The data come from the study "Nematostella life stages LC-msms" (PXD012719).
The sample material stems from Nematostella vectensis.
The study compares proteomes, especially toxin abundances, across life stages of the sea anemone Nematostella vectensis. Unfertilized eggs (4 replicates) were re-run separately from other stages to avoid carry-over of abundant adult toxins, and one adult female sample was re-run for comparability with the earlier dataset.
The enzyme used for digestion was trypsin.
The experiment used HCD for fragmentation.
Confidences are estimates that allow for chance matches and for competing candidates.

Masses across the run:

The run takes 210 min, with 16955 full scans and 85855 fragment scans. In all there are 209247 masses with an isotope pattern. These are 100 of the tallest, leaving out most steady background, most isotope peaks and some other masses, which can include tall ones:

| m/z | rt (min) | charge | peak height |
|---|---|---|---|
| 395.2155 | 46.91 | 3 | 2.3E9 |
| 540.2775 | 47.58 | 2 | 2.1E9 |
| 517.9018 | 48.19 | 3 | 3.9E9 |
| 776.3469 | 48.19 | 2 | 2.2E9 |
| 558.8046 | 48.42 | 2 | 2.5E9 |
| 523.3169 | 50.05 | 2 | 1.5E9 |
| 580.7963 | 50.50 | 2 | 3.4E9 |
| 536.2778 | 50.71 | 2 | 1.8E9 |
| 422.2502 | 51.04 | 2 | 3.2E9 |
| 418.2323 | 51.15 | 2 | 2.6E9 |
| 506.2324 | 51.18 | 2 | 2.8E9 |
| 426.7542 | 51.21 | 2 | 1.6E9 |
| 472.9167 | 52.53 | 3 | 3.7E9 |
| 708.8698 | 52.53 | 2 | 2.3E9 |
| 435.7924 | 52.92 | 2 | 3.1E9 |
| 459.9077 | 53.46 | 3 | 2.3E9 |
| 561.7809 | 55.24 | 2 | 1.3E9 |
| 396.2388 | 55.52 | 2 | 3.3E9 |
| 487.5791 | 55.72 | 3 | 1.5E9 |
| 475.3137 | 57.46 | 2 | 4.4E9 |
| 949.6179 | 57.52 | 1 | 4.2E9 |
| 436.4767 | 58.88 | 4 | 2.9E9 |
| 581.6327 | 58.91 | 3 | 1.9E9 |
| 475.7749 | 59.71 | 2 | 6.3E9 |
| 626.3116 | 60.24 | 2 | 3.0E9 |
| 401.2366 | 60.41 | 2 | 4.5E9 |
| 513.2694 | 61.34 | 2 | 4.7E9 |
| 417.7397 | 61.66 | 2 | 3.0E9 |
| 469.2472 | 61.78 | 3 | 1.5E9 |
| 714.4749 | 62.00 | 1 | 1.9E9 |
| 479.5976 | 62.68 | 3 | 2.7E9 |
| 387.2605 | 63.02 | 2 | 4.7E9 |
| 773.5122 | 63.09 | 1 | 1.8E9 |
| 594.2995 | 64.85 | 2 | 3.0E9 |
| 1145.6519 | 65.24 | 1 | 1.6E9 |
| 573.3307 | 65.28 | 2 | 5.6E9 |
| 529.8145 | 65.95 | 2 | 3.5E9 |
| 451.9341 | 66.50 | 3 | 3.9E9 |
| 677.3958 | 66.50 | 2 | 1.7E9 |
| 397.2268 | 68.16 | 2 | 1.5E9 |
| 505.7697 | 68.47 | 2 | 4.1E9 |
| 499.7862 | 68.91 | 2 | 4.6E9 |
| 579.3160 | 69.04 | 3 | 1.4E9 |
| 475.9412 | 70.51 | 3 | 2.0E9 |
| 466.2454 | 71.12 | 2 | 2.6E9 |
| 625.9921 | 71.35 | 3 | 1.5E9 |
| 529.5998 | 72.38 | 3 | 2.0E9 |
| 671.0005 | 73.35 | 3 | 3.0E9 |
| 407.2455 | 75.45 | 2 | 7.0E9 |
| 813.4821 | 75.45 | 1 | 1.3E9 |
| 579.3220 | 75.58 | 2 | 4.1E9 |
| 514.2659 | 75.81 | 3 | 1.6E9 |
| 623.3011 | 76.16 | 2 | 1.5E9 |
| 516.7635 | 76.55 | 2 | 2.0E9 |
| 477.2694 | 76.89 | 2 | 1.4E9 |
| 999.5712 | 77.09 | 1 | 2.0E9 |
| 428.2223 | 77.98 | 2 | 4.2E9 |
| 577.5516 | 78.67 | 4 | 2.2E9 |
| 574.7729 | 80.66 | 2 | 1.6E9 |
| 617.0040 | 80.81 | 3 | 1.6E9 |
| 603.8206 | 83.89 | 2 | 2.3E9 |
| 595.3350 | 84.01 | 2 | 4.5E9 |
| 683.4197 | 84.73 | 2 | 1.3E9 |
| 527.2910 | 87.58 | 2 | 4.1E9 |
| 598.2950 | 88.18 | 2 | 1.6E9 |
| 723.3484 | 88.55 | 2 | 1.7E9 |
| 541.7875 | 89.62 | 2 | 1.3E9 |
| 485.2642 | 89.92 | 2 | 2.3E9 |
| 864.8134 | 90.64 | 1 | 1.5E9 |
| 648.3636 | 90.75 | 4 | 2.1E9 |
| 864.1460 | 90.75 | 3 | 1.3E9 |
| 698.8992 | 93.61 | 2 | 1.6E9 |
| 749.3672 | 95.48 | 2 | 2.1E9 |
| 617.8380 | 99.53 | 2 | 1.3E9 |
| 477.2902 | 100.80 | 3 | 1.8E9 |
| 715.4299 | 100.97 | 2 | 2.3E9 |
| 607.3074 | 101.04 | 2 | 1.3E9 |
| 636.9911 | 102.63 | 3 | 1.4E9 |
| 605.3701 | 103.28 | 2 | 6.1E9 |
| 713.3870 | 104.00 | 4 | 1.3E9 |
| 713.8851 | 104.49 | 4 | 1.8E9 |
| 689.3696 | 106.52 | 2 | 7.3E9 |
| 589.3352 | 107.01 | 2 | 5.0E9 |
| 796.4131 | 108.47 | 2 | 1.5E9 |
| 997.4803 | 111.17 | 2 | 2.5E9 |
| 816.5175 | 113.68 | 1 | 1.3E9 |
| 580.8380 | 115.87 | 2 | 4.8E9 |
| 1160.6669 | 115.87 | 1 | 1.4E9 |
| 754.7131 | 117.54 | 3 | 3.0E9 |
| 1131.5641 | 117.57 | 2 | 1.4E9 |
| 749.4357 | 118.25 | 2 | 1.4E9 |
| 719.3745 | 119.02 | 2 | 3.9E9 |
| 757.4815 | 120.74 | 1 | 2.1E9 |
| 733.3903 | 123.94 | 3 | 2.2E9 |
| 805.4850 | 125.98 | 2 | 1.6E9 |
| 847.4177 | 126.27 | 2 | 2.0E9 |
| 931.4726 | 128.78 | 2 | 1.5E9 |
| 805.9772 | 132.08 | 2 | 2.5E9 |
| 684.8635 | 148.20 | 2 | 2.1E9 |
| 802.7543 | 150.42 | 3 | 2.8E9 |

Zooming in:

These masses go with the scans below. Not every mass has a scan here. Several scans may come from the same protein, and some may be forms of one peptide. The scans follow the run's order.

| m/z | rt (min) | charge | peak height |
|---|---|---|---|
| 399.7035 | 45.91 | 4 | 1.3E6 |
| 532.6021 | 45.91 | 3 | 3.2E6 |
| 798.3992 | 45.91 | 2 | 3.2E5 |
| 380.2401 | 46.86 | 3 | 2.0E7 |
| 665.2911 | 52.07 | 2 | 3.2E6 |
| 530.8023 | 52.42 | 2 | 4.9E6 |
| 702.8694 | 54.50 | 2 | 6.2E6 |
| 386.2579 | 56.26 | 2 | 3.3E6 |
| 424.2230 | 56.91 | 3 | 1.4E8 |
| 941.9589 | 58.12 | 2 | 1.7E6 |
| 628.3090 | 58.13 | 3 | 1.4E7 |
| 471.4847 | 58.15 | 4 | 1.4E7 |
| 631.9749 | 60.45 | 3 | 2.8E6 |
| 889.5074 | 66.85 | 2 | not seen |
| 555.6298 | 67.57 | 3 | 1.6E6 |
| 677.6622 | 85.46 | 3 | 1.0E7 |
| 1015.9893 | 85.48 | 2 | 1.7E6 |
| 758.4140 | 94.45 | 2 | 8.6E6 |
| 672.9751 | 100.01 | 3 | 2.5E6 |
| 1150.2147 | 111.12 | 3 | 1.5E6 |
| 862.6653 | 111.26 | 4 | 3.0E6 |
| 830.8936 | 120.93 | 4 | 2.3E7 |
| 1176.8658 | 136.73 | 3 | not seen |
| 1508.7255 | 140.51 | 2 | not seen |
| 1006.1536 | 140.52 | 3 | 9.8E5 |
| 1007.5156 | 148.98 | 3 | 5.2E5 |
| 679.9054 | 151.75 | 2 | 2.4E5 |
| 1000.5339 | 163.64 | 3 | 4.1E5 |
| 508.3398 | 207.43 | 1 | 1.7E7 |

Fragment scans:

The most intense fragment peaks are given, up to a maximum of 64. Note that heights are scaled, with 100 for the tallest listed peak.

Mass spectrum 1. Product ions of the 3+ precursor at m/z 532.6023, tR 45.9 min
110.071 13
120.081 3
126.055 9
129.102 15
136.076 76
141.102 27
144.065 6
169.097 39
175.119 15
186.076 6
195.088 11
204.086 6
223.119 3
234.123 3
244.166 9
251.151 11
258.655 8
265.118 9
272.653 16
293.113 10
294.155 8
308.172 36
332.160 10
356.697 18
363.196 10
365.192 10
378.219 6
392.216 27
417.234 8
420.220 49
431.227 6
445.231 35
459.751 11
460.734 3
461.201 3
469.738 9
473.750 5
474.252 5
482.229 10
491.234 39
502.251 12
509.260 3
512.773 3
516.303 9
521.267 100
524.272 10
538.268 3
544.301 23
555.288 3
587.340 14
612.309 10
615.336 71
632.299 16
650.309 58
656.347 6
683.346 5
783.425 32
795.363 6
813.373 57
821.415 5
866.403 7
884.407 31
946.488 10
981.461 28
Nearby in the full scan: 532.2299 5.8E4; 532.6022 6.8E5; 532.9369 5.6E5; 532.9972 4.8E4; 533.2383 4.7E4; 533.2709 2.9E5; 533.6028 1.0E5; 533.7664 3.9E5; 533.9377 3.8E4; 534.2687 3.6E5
Assignment: LHGHVAPAYETGSTR - 99%
Protein: Choline/carnitine acyltransferase domain-containing protein (NEMVEDRAFT_v1g416, A7T6K7)
Peak identities: 521.267 (y5); 136.076 (immonium Y); 615.336 (b6); 650.309 (y6); 813.373 (y7); 420.220 (y4); 169.097 (int(AP)); 491.234 (y9 2+); 308.172 (b3); 445.231 (b4); 783.425 (b8); 884.407 (y8); 981.461 (y9); 392.216 (b8 2+); 141.102 (int(AP-CO)); 544.301 (b5); 356.697 (b7 2+); 632.299 (y6-H2O); 272.653 (b5 2+); 175.119 (y1); 587.340 (a6); 110.071 (immonium H); 251.151 (b2); 195.088 (int(HG)); 363.196 (y3); 293.113 (int(YE)); 482.229 (y9-H2O 2+); 946.488 (b9); 365.192 (int(GHVA)); 332.160 (int(PAY)); 265.118 (int(YE-CO)); 516.303 (a5); 417.234 (a4); 294.155 (int(GHV)); 866.403 (y8-H2O); 795.363 (y7-H2O); 474.252 (b9 2+ M+1); 473.750 (b9 2+); 538.268 (b10 2+); 461.201 (int(PAYE)); 223.119 (b4 2+)

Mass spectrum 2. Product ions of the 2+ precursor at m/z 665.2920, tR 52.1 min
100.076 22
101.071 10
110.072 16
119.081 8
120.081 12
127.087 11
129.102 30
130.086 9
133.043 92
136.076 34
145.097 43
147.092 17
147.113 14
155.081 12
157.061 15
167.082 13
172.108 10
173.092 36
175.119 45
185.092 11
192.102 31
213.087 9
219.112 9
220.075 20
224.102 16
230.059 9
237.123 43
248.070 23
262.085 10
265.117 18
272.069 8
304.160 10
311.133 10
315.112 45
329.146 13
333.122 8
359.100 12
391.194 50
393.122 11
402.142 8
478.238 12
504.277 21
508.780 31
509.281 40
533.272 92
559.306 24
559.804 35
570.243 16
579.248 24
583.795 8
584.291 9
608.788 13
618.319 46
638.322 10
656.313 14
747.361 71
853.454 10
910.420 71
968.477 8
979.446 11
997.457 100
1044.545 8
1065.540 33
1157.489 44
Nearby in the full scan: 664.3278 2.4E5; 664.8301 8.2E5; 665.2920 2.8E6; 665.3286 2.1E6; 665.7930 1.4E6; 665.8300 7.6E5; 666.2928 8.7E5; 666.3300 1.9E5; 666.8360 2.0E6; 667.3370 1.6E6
Assignment: ATC[Carbamidomethyl]SYENLSER - 99%
Protein: DNA polymerase delta subunit 2 (NEMVEDRAFT_v1g244660, A7SEA6)
Peak identities: 997.457 (y8); 133.043 (immonium C(cam)); 910.420 (y7); 747.361 (y6); 391.194 (y3); 618.319 (y5); 175.119 (y1); 315.112 (b3-H2O); 1157.489 (y9); 145.097 (a2); 173.092 (b2); 136.076 (immonium Y); 579.248 (y9 2+); 248.070 (int(C[Carbamidomethyl]S)); 504.277 (y4); 220.075 (int(C[Carbamidomethyl]S-CO)); 570.243 (y9-H2O 2+); 155.081 (b2-H2O); 979.446 (y8-H2O); 262.085 (int(TC[Carbamidomethyl])); 304.160 (y2); 230.059 (int(C[Carbamidomethyl]S-H2O)); 402.142 (b4-H2O); 333.122 (b3)

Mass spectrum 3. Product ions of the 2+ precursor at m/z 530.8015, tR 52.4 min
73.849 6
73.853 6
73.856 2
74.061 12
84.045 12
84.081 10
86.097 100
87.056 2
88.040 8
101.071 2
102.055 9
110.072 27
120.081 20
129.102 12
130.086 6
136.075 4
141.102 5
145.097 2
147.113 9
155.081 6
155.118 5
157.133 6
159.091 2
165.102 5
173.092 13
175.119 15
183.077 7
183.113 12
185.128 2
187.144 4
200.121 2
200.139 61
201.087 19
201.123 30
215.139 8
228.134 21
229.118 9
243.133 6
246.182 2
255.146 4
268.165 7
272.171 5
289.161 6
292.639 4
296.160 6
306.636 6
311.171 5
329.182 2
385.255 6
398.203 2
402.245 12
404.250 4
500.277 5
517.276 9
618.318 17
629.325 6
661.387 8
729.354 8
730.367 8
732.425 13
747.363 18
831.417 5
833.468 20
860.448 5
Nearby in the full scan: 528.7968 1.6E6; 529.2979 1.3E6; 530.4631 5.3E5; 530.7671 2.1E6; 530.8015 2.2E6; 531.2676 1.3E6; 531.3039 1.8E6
Assignment: NLTAGTVSAVK - 98%
Protein: DNA polymerase delta subunit 2 (NEMVEDRAFT_v1g244660, A7SEA6)
Peak identities: 86.097 (immonium L/I); 200.139 (a2); 228.134 (b2); 833.468 (y9); 732.425 (y8); 74.061 (immonium T); 129.102 (y1-H2O); 84.081 (immonium K-NH3); 147.113 (y1); 661.387 (y7); 130.086 (y1-NH3); 311.171 (b3-H2O); 404.250 (y4); 87.056 (a1); 329.182 (b3); 246.182 (y2)

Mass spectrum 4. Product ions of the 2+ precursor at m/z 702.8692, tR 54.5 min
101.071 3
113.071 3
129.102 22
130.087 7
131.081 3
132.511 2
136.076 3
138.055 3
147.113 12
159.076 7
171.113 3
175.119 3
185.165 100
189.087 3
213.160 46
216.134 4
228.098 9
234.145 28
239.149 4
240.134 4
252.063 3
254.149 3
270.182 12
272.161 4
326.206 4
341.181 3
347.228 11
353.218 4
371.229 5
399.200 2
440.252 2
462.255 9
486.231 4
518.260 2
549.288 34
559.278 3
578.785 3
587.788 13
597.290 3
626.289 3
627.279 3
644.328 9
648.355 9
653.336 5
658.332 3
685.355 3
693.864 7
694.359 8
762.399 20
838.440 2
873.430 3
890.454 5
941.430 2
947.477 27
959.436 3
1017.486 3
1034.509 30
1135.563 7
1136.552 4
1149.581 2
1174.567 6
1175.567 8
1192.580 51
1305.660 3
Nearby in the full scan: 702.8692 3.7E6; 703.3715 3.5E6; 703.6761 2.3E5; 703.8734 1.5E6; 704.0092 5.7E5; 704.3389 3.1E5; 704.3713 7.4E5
Assignment: VLGTSGQNVSDISK - 99%
Protein: DNA polymerase delta subunit 2 (NEMVEDRAFT_v1g244660, A7SEA6)
Peak identities: 185.165 (a2); 1192.580 (y12); 213.160 (b2); 549.288 (y5); 1034.509 (y10); 234.145 (y2); 947.477 (y9); 129.102 (y1-H2O); 762.399 (y7); 587.788 (y12-H2O 2+); 270.182 (b3); 147.113 (y1); 347.228 (y3); 648.355 (y6); 644.328 (y13-H2O 2+); 462.255 (y4); 694.359 (precursor-NH3 2+); 1175.567 (y12-H2O M+1); 159.076 (int(GT)); 130.087 (y1-NH3); 693.864 (precursor-H2O 2+); 1135.563 (y11); 1174.567 (y12-H2O); 653.336 (y13 2+); 371.229 (b4); 890.454 (y8); 216.134 (y2-H2O); 272.161 (int(LGT)); 353.218 (b4-H2O); 559.278 (y11-H2O 2+); 171.113 (int(LG)); 254.149 (int(LGT-H2O)); 873.430 (y8-NH3); 101.071 (immonium Q); 1305.660 (y13); 131.081 (int(GT-CO)); 1017.486 (y10-NH3); 189.087 (int(TS)); 399.200 (int(GQNV)); 440.252 (b5-H2O); 838.440 (b9-H2O)

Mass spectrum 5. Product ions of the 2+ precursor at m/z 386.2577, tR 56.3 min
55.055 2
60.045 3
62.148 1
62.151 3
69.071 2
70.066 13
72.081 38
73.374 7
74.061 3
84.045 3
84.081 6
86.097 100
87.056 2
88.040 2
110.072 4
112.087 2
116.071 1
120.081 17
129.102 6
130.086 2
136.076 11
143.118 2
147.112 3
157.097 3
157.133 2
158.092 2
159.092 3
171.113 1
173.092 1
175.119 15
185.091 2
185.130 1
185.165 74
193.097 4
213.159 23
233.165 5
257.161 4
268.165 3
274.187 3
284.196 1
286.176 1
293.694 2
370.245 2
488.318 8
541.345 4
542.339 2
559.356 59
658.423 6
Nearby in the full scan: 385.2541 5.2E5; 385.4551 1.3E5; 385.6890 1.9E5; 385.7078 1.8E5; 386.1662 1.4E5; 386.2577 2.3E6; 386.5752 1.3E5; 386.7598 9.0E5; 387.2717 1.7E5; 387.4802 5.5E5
Assignment: LVATLVR - 80%
Protein: Granulins domain-containing protein (NEMVEDRAFT_v1g214367, A7SM19), if the peptide is right
Peak identities: 86.097 (immonium L/I); 185.165 (a2); 559.356 (y5); 72.081 (immonium V); 213.159 (b2); 175.119 (y1); 488.318 (y4); 658.423 (y6); 257.161 (y2-NH3); 541.345 (y5-H2O); 274.187 (y2); 74.061 (immonium T); 268.165 (int(ATL-H2O)); 370.245 (y3-NH3); 143.118 (int(VA-CO)); 112.087 (immonium R-NH3); 158.092 (y1-NH3); 286.176 (int(ATL)); 284.196 (b3); 173.092 (int(AT)); 171.113 (int(VA))

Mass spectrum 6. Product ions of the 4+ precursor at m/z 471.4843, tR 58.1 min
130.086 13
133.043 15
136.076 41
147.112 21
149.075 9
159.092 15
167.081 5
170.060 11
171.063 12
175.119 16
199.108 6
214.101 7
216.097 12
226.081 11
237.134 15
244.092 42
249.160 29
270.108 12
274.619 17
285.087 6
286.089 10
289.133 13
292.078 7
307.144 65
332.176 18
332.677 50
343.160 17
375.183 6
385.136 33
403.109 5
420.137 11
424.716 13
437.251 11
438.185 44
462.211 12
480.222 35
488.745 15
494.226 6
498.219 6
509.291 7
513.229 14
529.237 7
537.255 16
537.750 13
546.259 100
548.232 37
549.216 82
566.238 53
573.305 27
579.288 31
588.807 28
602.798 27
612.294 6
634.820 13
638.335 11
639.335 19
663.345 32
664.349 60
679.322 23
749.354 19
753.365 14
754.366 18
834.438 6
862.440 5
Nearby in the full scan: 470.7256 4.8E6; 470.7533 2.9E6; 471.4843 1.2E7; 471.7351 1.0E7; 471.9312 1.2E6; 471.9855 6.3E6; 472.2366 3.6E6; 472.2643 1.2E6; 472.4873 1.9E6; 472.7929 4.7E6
Assignment: NEVHVKPGDDIIQMC[Carbamidomethyl]K - 99%
Protein: DOMON domain-containing protein (NEMVEDRAFT_v1g93717, A7RU62)
Peak identities: 546.259 (b10 2+); 549.216 (y4-NH3); 307.144 (y2); 566.238 (y4); 438.185 (y3); 244.092 (b2); 548.232 (y4-H2O); 480.222 (b4); 385.136 (int(PGDD)); 579.288 (b5); 602.798 (b11 2+); 679.322 (y5); 147.112 (y1); 343.160 (b3); 537.255 (b10-H2O 2+); 488.745 (b9 2+); 237.134 (int(VH)); 133.043 (immonium C(cam)); 130.086 (y1-NH3); 289.133 (y2-H2O); 537.750 (b10-NH3 2+); 270.108 (int(PGD)); 462.211 (b4-H2O); 216.097 (a2); 226.081 (b2-H2O); 420.137 (int(QMC[Carbamidomethyl])); 292.078 (int(MC[Carbamidomethyl])); 498.219 (int(PGDDI))

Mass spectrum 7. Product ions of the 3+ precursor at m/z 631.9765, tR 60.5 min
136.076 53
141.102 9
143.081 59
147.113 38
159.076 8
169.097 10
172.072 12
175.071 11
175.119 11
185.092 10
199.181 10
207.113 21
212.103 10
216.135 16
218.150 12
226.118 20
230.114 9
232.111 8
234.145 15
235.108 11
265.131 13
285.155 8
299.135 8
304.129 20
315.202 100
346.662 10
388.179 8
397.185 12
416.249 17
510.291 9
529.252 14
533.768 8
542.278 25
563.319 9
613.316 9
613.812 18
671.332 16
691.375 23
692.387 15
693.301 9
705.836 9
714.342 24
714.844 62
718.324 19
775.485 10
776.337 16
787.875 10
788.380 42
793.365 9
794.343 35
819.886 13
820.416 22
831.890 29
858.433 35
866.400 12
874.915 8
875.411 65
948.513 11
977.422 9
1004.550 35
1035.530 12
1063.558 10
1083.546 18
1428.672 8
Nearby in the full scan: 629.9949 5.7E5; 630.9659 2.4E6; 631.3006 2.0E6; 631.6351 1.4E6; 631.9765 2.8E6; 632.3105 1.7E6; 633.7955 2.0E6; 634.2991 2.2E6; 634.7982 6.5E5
Assignment: QPSPHYTPQGYQYLSK - 90%
Protein: Granulins domain-containing protein (NEMVEDRAFT_v1g214367, A7SM19)
Peak identities: 136.076 (immonium Y); 147.113 (y1); 794.343 (b7-NH3); 858.433 (y7); 542.278 (y9 2+); 226.118 (b2); 1083.546 (y9); 216.135 (y2-H2O); 234.145 (y2); 529.252 (b5-H2O); 265.131 (b5-H2O 2+); 397.185 (b7-H2O 2+); 346.662 (b6-H2O 2+); 693.301 (b6-NH3); 793.365 (b7-H2O); 510.291 (y4); 285.155 (a3); 533.768 (y9-NH3 2+); 874.915 (y15-NH3 2+)

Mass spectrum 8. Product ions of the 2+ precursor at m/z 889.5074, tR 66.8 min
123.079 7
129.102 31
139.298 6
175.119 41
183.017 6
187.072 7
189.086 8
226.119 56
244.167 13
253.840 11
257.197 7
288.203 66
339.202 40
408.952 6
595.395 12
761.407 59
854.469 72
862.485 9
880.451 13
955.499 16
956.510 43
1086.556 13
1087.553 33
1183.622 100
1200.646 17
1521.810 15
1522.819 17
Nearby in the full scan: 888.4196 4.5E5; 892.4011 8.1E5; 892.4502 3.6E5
Assignment: KKPQLPAQLSHFDLR - 90%
Protein: DOMON domain-containing protein (NEMVEDRAFT_v1g93717, A7RU62)
Peak identities: 1183.622 (y10); 288.203 (y2); 761.407 (y13 2+); 226.119 (int(PQ)); 175.119 (y1); 339.202 (int(PQL)); 1522.819 (y13 M+1); 1521.810 (y13); 1086.556 (y9); 595.395 (b5); 257.197 (b2)

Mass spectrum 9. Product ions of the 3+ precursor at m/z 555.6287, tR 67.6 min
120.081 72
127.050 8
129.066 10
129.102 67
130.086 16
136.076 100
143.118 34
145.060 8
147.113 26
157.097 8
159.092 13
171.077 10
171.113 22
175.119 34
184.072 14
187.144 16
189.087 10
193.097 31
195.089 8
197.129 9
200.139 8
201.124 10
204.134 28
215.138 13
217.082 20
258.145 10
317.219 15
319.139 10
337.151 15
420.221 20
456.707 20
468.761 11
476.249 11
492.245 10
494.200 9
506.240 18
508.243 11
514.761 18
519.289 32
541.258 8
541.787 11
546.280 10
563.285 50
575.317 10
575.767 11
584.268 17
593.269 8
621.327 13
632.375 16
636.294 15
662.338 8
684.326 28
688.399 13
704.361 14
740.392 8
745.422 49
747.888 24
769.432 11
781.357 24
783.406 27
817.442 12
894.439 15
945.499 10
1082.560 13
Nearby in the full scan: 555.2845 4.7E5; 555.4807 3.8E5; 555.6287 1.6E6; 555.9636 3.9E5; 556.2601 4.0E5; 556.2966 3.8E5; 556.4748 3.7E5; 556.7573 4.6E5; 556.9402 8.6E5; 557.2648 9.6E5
Assignment: VAGNLQHQLEVVSDR - 99%
Protein: Dystrophin (NEMVEDRAFT_v1g105253, A7S5C8)
Peak identities: 143.118 (a2); 175.119 (y1); 783.406 (y14 2+); 747.888 (y13 2+); 171.113 (b2); 704.361 (y6); 1082.560 (y9); 817.442 (y7); 476.249 (y4); 541.787 (y9 2+); 945.499 (y8); 575.317 (y5); 200.139 (a3)

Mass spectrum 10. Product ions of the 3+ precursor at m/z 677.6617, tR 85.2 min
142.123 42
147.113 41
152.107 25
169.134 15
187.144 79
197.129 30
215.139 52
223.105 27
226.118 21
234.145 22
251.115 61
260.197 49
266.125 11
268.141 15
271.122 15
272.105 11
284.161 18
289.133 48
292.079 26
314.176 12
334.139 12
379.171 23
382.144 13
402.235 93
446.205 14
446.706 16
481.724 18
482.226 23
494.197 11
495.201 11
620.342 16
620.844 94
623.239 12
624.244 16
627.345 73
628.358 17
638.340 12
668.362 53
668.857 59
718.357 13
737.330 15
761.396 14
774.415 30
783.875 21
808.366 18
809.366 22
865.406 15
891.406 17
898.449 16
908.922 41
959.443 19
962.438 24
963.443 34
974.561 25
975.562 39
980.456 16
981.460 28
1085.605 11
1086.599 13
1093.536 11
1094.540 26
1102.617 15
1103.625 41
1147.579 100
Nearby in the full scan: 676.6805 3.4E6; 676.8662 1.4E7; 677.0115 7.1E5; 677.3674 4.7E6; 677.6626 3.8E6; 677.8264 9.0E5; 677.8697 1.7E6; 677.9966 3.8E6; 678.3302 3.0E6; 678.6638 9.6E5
Assignment: LTSYMC[Carbamidomethyl]KPFEFPQPASK - 99%
Protein: DOMON domain-containing protein (NEMVEDRAFT_v1g93717, A7RU62)
Peak identities: 1147.579 (y10); 402.235 (y4); 187.144 (a2); 627.345 (y6); 215.139 (b2); 289.133 (int(C[Carbamidomethyl]K)); 147.113 (y1); 908.922 (y15 2+); 963.443 (b8-H2O); 774.415 (y7); 197.129 (b2-H2O); 981.460 (b8); 292.079 (int(MC[Carbamidomethyl])); 482.226 (b8-H2O 2+); 234.145 (y2); 783.875 (y13 2+); 226.118 (int(PQ)); 959.443 (y16 2+); 284.161 (b3-H2O); 865.406 (y14 2+); 718.357 (y12 2+); 382.144 (int(SYM)); 638.340 (y11 2+); 314.176 (y6 2+)

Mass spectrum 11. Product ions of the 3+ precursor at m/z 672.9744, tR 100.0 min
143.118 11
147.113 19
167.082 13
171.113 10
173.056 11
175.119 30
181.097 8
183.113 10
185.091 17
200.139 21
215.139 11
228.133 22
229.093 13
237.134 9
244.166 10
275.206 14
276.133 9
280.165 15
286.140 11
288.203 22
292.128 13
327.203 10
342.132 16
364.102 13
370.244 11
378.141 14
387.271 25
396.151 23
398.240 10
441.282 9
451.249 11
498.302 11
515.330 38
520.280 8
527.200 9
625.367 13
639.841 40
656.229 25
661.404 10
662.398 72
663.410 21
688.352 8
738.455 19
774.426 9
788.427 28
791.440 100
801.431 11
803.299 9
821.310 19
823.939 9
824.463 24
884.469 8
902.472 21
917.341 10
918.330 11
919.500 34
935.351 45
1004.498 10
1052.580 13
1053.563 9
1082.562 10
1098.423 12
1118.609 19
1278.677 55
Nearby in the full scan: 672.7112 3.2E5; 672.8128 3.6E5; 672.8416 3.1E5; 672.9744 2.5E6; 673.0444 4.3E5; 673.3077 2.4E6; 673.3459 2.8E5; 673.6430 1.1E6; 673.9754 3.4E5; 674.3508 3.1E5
Assignment: EEHYDFNYQEFQVLR - 99%
Protein: DOMON domain-containing protein (NEMVEDRAFT_v1g93717, A7RU62)
Peak identities: 791.440 (y6); 662.398 (y5); 935.351 (b7); 515.330 (y4); 919.500 (y7); 175.119 (y1); 387.271 (y3); 656.229 (b5-H2O); 396.151 (b3); 288.203 (y2); 228.133 (int(QV)); 902.472 (y7-NH3); 200.139 (int(QV-CO)); 821.310 (b6); 378.141 (b3-H2O); 292.128 (int(YQ)); 1098.423 (b8); 498.302 (y4-NH3); 370.244 (y3-NH3); 918.330 (b7-NH3); 451.249 (y7-H2O 2+); 917.341 (b7-H2O); 1082.562 (y8); 803.299 (b6-H2O); 276.133 (int(FQ))

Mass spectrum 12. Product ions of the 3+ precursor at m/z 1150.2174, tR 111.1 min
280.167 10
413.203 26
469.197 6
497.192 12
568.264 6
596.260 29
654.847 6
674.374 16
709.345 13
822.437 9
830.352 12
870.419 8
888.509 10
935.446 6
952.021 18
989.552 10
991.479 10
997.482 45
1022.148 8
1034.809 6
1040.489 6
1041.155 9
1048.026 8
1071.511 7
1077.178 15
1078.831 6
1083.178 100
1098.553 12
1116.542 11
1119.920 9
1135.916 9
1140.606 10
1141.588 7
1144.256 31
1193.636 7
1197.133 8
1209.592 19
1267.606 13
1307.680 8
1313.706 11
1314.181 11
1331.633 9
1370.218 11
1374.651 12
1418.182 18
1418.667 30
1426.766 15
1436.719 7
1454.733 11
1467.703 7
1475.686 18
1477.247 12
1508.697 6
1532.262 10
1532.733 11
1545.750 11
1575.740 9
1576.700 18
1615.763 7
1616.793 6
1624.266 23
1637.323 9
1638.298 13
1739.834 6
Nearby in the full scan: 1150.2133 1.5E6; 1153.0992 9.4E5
Assignment: SLPSLDSSQDWHLLESSEENGFTTLSFHRK isolated at M+1 - 99%
Protein: DOMON domain-containing protein (NEMVEDRAFT_v1g93717, A7RU62)
Peak identities: 1083.178 (y28 3+); 413.203 (int(PSLD)); 1624.266 (y28 2+); 1209.592 (y20 2+); 1418.182 (y24 2+); 1475.686 (y25 2+); 674.374 (y5); 1374.651 (y23 2+); 1116.542 (y19 2+); 989.552 (y8); 280.167 (b3-H2O); 888.509 (y7); 991.479 (y17 2+); 1575.740 (y27 2+); 1048.026 (y18 2+); 1307.680 (y11); 870.419 (y15 2+); 1436.719 (y12); 1615.763 (y28-NH3 2+); 1193.636 (y10); 1739.834 (y15)

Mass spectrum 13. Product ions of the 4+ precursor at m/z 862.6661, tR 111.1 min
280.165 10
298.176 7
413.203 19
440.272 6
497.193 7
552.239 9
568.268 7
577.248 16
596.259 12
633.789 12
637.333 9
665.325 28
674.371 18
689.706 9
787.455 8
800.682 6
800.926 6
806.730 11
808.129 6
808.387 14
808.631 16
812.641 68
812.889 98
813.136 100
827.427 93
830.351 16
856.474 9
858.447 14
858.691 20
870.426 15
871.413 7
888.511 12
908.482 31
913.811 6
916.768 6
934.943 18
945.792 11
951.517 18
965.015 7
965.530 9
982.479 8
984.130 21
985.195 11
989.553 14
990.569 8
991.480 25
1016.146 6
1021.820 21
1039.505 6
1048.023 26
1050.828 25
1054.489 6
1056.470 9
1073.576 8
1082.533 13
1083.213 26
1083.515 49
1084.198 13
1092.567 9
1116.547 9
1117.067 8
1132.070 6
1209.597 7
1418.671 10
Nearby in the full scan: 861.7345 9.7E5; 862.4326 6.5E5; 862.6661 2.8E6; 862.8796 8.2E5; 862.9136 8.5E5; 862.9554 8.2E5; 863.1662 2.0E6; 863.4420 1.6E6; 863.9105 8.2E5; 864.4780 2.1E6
Assignment: SLPSLDSSQDWHLLESSEENGFTTLSFHRK - 99%
Protein: DOMON domain-containing protein (NEMVEDRAFT_v1g93717, A7RU62)
Peak identities: 813.136 (y28 4+ M+2); 812.889 (y28 4+ M+1); 812.641 (y28 4+); 1048.023 (y18 2+); 1050.828 (y27 3+); 991.480 (y17 2+); 984.130 (y25 3+); 1021.820 (y26 3+); 413.203 (int(PSLD)); 674.371 (y5); 934.943 (y16 2+); 870.426 (y15 2+); 989.553 (y8); 888.511 (y7); 945.792 (y24 3+); 806.730 (y20 3+); 280.165 (b3-H2O); 1116.547 (y19 2+); 787.455 (y6); 982.479 (y17-H2O 2+); 1209.597 (y20 2+); 298.176 (b3); 1039.505 (y18-NH3 2+); 916.768 (y23 3+); 440.272 (y3)

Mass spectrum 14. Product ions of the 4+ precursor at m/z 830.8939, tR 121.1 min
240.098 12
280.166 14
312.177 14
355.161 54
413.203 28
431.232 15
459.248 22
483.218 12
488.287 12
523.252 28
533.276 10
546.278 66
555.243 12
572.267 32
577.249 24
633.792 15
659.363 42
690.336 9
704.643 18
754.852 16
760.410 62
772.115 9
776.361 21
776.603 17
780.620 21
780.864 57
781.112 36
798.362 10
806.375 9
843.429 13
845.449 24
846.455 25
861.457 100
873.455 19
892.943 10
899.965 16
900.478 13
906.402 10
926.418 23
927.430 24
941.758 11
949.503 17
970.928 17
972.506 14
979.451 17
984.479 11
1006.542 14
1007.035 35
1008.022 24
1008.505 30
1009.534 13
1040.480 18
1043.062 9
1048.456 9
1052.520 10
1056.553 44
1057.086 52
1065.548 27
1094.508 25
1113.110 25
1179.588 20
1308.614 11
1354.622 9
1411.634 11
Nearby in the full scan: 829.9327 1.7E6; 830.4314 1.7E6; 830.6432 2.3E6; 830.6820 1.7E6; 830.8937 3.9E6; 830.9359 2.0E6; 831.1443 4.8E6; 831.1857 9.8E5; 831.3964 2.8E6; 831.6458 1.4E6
Assignment: SLPSLDSSQDWHLLESSEENGFTTLSFHR isolated at M+1 - 90%
Protein: DOMON domain-containing protein (NEMVEDRAFT_v1g93717, A7RU62)
Peak identities: 861.457 (y7); 546.278 (y4); 760.410 (y6); 659.363 (y5); 413.203 (int(PSLD)); 1065.548 (y9); 927.430 (y16 2+); 459.248 (y3); 1179.588 (y10); 1040.480 (y27 3+); 431.232 (y7 2+); 280.166 (b3-H2O); 312.177 (y2); 1411.634 (y24 2+); 533.276 (y9 2+); 806.375 (y14 2+)

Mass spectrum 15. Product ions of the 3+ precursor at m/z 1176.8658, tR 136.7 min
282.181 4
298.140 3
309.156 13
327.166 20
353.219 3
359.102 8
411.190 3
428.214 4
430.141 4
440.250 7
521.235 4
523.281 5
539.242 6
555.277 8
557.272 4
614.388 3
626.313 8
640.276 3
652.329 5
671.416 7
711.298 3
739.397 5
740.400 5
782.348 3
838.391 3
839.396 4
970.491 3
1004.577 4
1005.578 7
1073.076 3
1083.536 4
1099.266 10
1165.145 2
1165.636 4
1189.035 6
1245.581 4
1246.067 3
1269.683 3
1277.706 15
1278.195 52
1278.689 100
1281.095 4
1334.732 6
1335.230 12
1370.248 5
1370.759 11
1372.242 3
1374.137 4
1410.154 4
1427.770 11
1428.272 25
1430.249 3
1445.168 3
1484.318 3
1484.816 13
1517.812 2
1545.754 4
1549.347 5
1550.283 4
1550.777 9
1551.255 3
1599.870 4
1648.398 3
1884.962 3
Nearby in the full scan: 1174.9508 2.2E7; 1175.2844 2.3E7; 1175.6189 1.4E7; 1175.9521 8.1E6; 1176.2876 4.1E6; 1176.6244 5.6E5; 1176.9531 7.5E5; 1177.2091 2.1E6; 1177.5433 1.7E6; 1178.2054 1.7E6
Assignment: C[Pyro-carbamidomethyl]SGAAPIAAWAIGGEDFYYPEHVGLAFGDGHGPR - 35%
Protein: DOMON domain-containing protein (NEMVEDRAFT_v1g93717, A7RU62), if the peptide is right
Peak identities: 359.102 (b4); 1189.035 (y22 2+); 523.281 (y5); 1545.754 (y15); 430.141 (b5); 1281.095 (y24 2+); 1245.581 (y23 2+); 1374.137 (y25 2+); 1083.536 (y11); 782.348 (b9); 1445.168 (y27 2+); 640.276 (b7)

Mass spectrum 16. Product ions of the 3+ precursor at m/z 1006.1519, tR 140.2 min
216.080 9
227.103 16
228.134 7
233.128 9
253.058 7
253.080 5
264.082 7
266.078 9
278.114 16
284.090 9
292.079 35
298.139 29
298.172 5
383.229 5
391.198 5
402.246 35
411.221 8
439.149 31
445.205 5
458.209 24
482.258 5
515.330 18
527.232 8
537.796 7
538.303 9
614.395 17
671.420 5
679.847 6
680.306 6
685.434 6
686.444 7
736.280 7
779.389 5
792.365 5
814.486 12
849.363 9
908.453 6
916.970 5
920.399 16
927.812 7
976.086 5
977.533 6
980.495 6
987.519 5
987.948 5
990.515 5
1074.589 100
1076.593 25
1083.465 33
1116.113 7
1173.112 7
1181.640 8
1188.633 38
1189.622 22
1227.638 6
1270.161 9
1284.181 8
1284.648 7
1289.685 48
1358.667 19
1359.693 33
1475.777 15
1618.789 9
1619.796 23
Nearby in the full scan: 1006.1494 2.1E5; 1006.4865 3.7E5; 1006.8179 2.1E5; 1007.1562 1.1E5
Assignment: C[Carbamidomethyl]MFPEAIAYPTMQSVTNPYEAVIGGIR isolated at M+1 - 98%
Protein: DNA polymerase delta subunit 2 (NEMVEDRAFT_v1g244660, A7SEA6)
Peak identities: 1074.589 (y10); 1289.685 (y12); 1188.633 (y11); 402.246 (y4); 292.079 (b2); 1083.465 (b9); 439.149 (b3); 298.139 (int(PEA)); 458.209 (int(PTMQ)); 515.330 (y5); 614.395 (y6); 920.399 (b8); 227.103 (int(PE)); 1475.777 (y14); 814.486 (y8); 538.303 (y10 2+ M+1); 849.363 (b7); 411.221 (int(PEAI)); 736.280 (b6); 228.134 (int(IGG)); 537.796 (y10 2+); 264.082 (a2); 686.444 (y7 M+1); 977.533 (y9); 685.434 (y7); 445.205 (int(FPEA)); 482.258 (int(PEAIA))

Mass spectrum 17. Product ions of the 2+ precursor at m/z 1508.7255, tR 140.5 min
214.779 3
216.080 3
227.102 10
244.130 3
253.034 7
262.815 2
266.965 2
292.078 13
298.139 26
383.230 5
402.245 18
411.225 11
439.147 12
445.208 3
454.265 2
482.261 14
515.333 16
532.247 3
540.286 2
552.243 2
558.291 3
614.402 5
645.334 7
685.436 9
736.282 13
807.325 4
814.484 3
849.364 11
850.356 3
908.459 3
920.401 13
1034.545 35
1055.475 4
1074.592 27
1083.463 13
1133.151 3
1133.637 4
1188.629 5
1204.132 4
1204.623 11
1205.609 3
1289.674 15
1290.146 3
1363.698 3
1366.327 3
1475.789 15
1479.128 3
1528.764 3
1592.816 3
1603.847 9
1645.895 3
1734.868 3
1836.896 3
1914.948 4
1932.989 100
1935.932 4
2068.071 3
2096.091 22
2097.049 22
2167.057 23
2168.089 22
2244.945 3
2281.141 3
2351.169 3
Assignment: C[Carbamidomethyl]MFPEAIAYPTMQSVTNPYEAVIGGIR isolated at M+1 - 99%
Protein: DNA polymerase delta subunit 2 (NEMVEDRAFT_v1g244660, A7SEA6)
Peak identities: 1932.989 (y18); 1074.592 (y10); 298.139 (int(PEA)); 2167.057 (y20); 402.245 (y4); 515.333 (y5); 1289.674 (y12); 1475.789 (y14); 482.261 (int(PEAIA)); 292.078 (b2); 736.282 (b6); 1083.463 (b9); 920.401 (b8); 439.147 (b3); 411.225 (int(PEAI)); 849.364 (b7); 227.102 (int(PE)); 1603.847 (y15); 685.436 (y7); 614.402 (y6); 1188.629 (y11); 1055.475 (a9); 1914.948 (y18-H2O); 445.208 (int(FPEA)); 1734.868 (y16); 2351.169 (y22); 814.484 (y8)

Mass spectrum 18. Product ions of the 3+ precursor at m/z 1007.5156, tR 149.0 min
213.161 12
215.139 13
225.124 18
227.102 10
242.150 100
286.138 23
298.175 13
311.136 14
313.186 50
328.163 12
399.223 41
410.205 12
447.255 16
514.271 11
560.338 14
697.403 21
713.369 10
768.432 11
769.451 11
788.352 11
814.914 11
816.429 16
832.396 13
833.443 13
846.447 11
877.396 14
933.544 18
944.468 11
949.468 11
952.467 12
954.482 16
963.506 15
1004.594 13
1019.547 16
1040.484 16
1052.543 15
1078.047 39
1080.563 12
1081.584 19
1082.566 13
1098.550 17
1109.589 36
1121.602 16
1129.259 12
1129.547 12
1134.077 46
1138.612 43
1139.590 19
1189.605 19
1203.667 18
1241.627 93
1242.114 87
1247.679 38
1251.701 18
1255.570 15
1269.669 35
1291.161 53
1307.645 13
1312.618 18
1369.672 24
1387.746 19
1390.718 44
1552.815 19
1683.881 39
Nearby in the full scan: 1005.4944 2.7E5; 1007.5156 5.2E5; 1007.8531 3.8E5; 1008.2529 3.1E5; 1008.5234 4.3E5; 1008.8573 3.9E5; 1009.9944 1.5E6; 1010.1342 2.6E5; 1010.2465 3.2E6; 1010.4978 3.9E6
Assignment: none found

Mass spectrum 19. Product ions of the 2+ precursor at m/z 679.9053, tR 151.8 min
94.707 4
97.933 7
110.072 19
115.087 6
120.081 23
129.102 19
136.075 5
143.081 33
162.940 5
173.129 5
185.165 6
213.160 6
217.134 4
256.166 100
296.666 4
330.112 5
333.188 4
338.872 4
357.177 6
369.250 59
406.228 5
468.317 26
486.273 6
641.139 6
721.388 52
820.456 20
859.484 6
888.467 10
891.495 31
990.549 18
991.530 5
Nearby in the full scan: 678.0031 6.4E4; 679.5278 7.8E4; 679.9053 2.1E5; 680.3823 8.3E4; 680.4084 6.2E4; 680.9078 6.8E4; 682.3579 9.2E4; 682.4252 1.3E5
Assignment: [Carbamyl]-VLLVAVPAFATSK - 90%
Protein: DNA polymerase delta subunit 2 (NEMVEDRAFT_v1g244660, A7SEA6)
Peak identities: 256.166 (b2); 369.250 (b3); 721.388 (y7); 143.081 (b1); 891.495 (y9); 468.317 (b4); 120.081 (immonium F); 820.456 (y8); 129.102 (y1-H2O); 185.165 (int(LV-CO)); 213.160 (int(LV)); 115.087 (a1); 406.228 (y4)

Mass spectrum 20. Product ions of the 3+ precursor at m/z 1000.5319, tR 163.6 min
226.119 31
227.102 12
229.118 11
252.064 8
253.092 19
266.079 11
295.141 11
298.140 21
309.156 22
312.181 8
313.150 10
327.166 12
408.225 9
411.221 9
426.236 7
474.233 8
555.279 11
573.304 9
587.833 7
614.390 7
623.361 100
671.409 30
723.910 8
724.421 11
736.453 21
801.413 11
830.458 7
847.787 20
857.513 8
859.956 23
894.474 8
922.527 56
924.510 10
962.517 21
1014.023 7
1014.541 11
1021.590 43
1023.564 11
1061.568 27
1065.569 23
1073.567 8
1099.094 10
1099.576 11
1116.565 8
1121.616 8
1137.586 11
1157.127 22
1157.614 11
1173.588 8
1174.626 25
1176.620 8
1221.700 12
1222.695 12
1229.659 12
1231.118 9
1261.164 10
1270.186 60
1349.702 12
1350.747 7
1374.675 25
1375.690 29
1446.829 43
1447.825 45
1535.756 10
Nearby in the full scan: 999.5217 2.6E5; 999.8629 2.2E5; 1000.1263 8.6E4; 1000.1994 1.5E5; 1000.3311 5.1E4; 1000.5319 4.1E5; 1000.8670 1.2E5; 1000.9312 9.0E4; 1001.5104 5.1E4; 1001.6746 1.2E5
Assignment: IDPTQFVYWLSAEPQSIVWLPTLHR isolated at M+3 - 90%
Protein: Dystrophin (NEMVEDRAFT_v1g105253, A7S5C8)
Peak identities: 623.361 (y5); 922.527 (y7); 1447.825 (y12 M+1); 1446.829 (y12); 1021.590 (y8); 309.156 (int(PTQ-H2O)); 736.453 (y6); 298.140 (int(AEP)); 1222.695 (y10 M+1); 1221.700 (y10); 327.166 (int(PTQ)); 555.279 (b5); 229.118 (b2); 295.141 (int(PQS-H2O)); 801.413 (b7); 313.150 (int(PQS)); 573.304 (int(PTQFV)); 723.910 (y12 2+); 312.181 (y2); 474.233 (int(PTQF)); 426.236 (int(PQSI))

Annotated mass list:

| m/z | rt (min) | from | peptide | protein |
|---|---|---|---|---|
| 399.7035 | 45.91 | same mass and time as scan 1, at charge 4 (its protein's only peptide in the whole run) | LHGHVAPAYETGSTR | Choline/carnitine acyltransferase domain-containing protein (A7T6K7) (rests on one peptide) |
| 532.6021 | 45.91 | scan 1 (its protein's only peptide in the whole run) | LHGHVAPAYETGSTR | Choline/carnitine acyltransferase domain-containing protein (A7T6K7) (rests on one peptide) |
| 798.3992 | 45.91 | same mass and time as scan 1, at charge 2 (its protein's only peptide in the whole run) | LHGHVAPAYETGSTR | Choline/carnitine acyltransferase domain-containing protein (A7T6K7) (rests on one peptide) |
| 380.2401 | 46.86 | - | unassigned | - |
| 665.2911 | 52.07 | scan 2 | ATC[Carbamidomethyl]SYENLSER | DNA polymerase delta subunit 2 (A7SEA6) |
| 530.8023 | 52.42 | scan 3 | NLTAGTVSAVK | DNA polymerase delta subunit 2 (A7SEA6) |
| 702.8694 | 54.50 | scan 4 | VLGTSGQNVSDISK | DNA polymerase delta subunit 2 (A7SEA6) |
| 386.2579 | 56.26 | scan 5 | LVATLVR (uncertain) | Granulins domain-containing protein (A7SM19), if the peptide is right |
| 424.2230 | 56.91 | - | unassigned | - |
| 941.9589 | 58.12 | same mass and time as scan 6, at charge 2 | NEVHVKPGDDIIQMC[Carbamidomethyl]K | DOMON domain-containing protein (A7RU62) |
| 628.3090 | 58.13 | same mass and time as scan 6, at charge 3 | NEVHVKPGDDIIQMC[Carbamidomethyl]K | DOMON domain-containing protein (A7RU62) |
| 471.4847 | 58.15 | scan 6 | NEVHVKPGDDIIQMC[Carbamidomethyl]K | DOMON domain-containing protein (A7RU62) |
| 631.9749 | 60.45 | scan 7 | QPSPHYTPQGYQYLSK | Granulins domain-containing protein (A7SM19) |
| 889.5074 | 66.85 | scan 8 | KKPQLPAQLSHFDLR | DOMON domain-containing protein (A7RU62) |
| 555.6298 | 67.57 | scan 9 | VAGNLQHQLEVVSDR | Dystrophin (A7S5C8) |
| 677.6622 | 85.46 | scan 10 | LTSYMC[Carbamidomethyl]KPFEFPQPASK | DOMON domain-containing protein (A7RU62) |
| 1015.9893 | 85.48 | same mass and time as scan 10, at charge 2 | LTSYMC[Carbamidomethyl]KPFEFPQPASK | DOMON domain-containing protein (A7RU62) |
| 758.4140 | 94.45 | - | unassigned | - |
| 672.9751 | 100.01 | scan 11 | EEHYDFNYQEFQVLR | DOMON domain-containing protein (A7RU62) |
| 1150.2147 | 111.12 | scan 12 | SLPSLDSSQDWHLLESSEENGFTTLSFHRK isolated at M+1 | DOMON domain-containing protein (A7RU62) |
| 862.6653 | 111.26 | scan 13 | SLPSLDSSQDWHLLESSEENGFTTLSFHRK | DOMON domain-containing protein (A7RU62) |
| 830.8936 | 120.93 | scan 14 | SLPSLDSSQDWHLLESSEENGFTTLSFHR isolated at M+1 | DOMON domain-containing protein (A7RU62) |
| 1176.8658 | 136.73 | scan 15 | C[Pyro-carbamidomethyl]SGAAPIAAWAIGGEDFYYPEHVGLAFGDGHGPR (only a guess) | DOMON domain-containing protein (A7RU62), if the peptide is right |
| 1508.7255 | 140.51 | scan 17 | C[Carbamidomethyl]MFPEAIAYPTMQSVTNPYEAVIGGIR isolated at M+1 | DNA polymerase delta subunit 2 (A7SEA6) |
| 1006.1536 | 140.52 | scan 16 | C[Carbamidomethyl]MFPEAIAYPTMQSVTNPYEAVIGGIR isolated at M+1 | DNA polymerase delta subunit 2 (A7SEA6) |
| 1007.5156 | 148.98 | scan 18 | unassigned | - |
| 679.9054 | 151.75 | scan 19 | [Carbamyl]-VLLVAVPAFATSK | DNA polymerase delta subunit 2 (A7SEA6) |
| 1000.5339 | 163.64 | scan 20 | IDPTQFVYWLSAEPQSIVWLPTLHR isolated at M+3 | Dystrophin (A7S5C8) |
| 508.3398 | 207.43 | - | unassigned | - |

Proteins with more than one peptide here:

- Scans 2, 3, 4, 16, 17 and 19: 5 peptides of DNA polymerase delta subunit 2 (NEMVEDRAFT_v1g244660, A7SEA6). These scans cover residues 39-49, 282-292, 329-369 and 462-474 of its 514 residues.
- Scans 6, 8, 10, 11, 12, 13 and 14: 6 peptides of DOMON domain-containing protein (NEMVEDRAFT_v1g93717, A7RU62). These scans cover residues 69-98, 153-167, 176-192 and 390-420 of its 456 residues. Scan 15 may belong here too.
- Scans 9 and 20: 2 peptides of Dystrophin (NEMVEDRAFT_v1g105253, A7S5C8). These scans cover residues 154-168 and 531-555 of its 852 residues.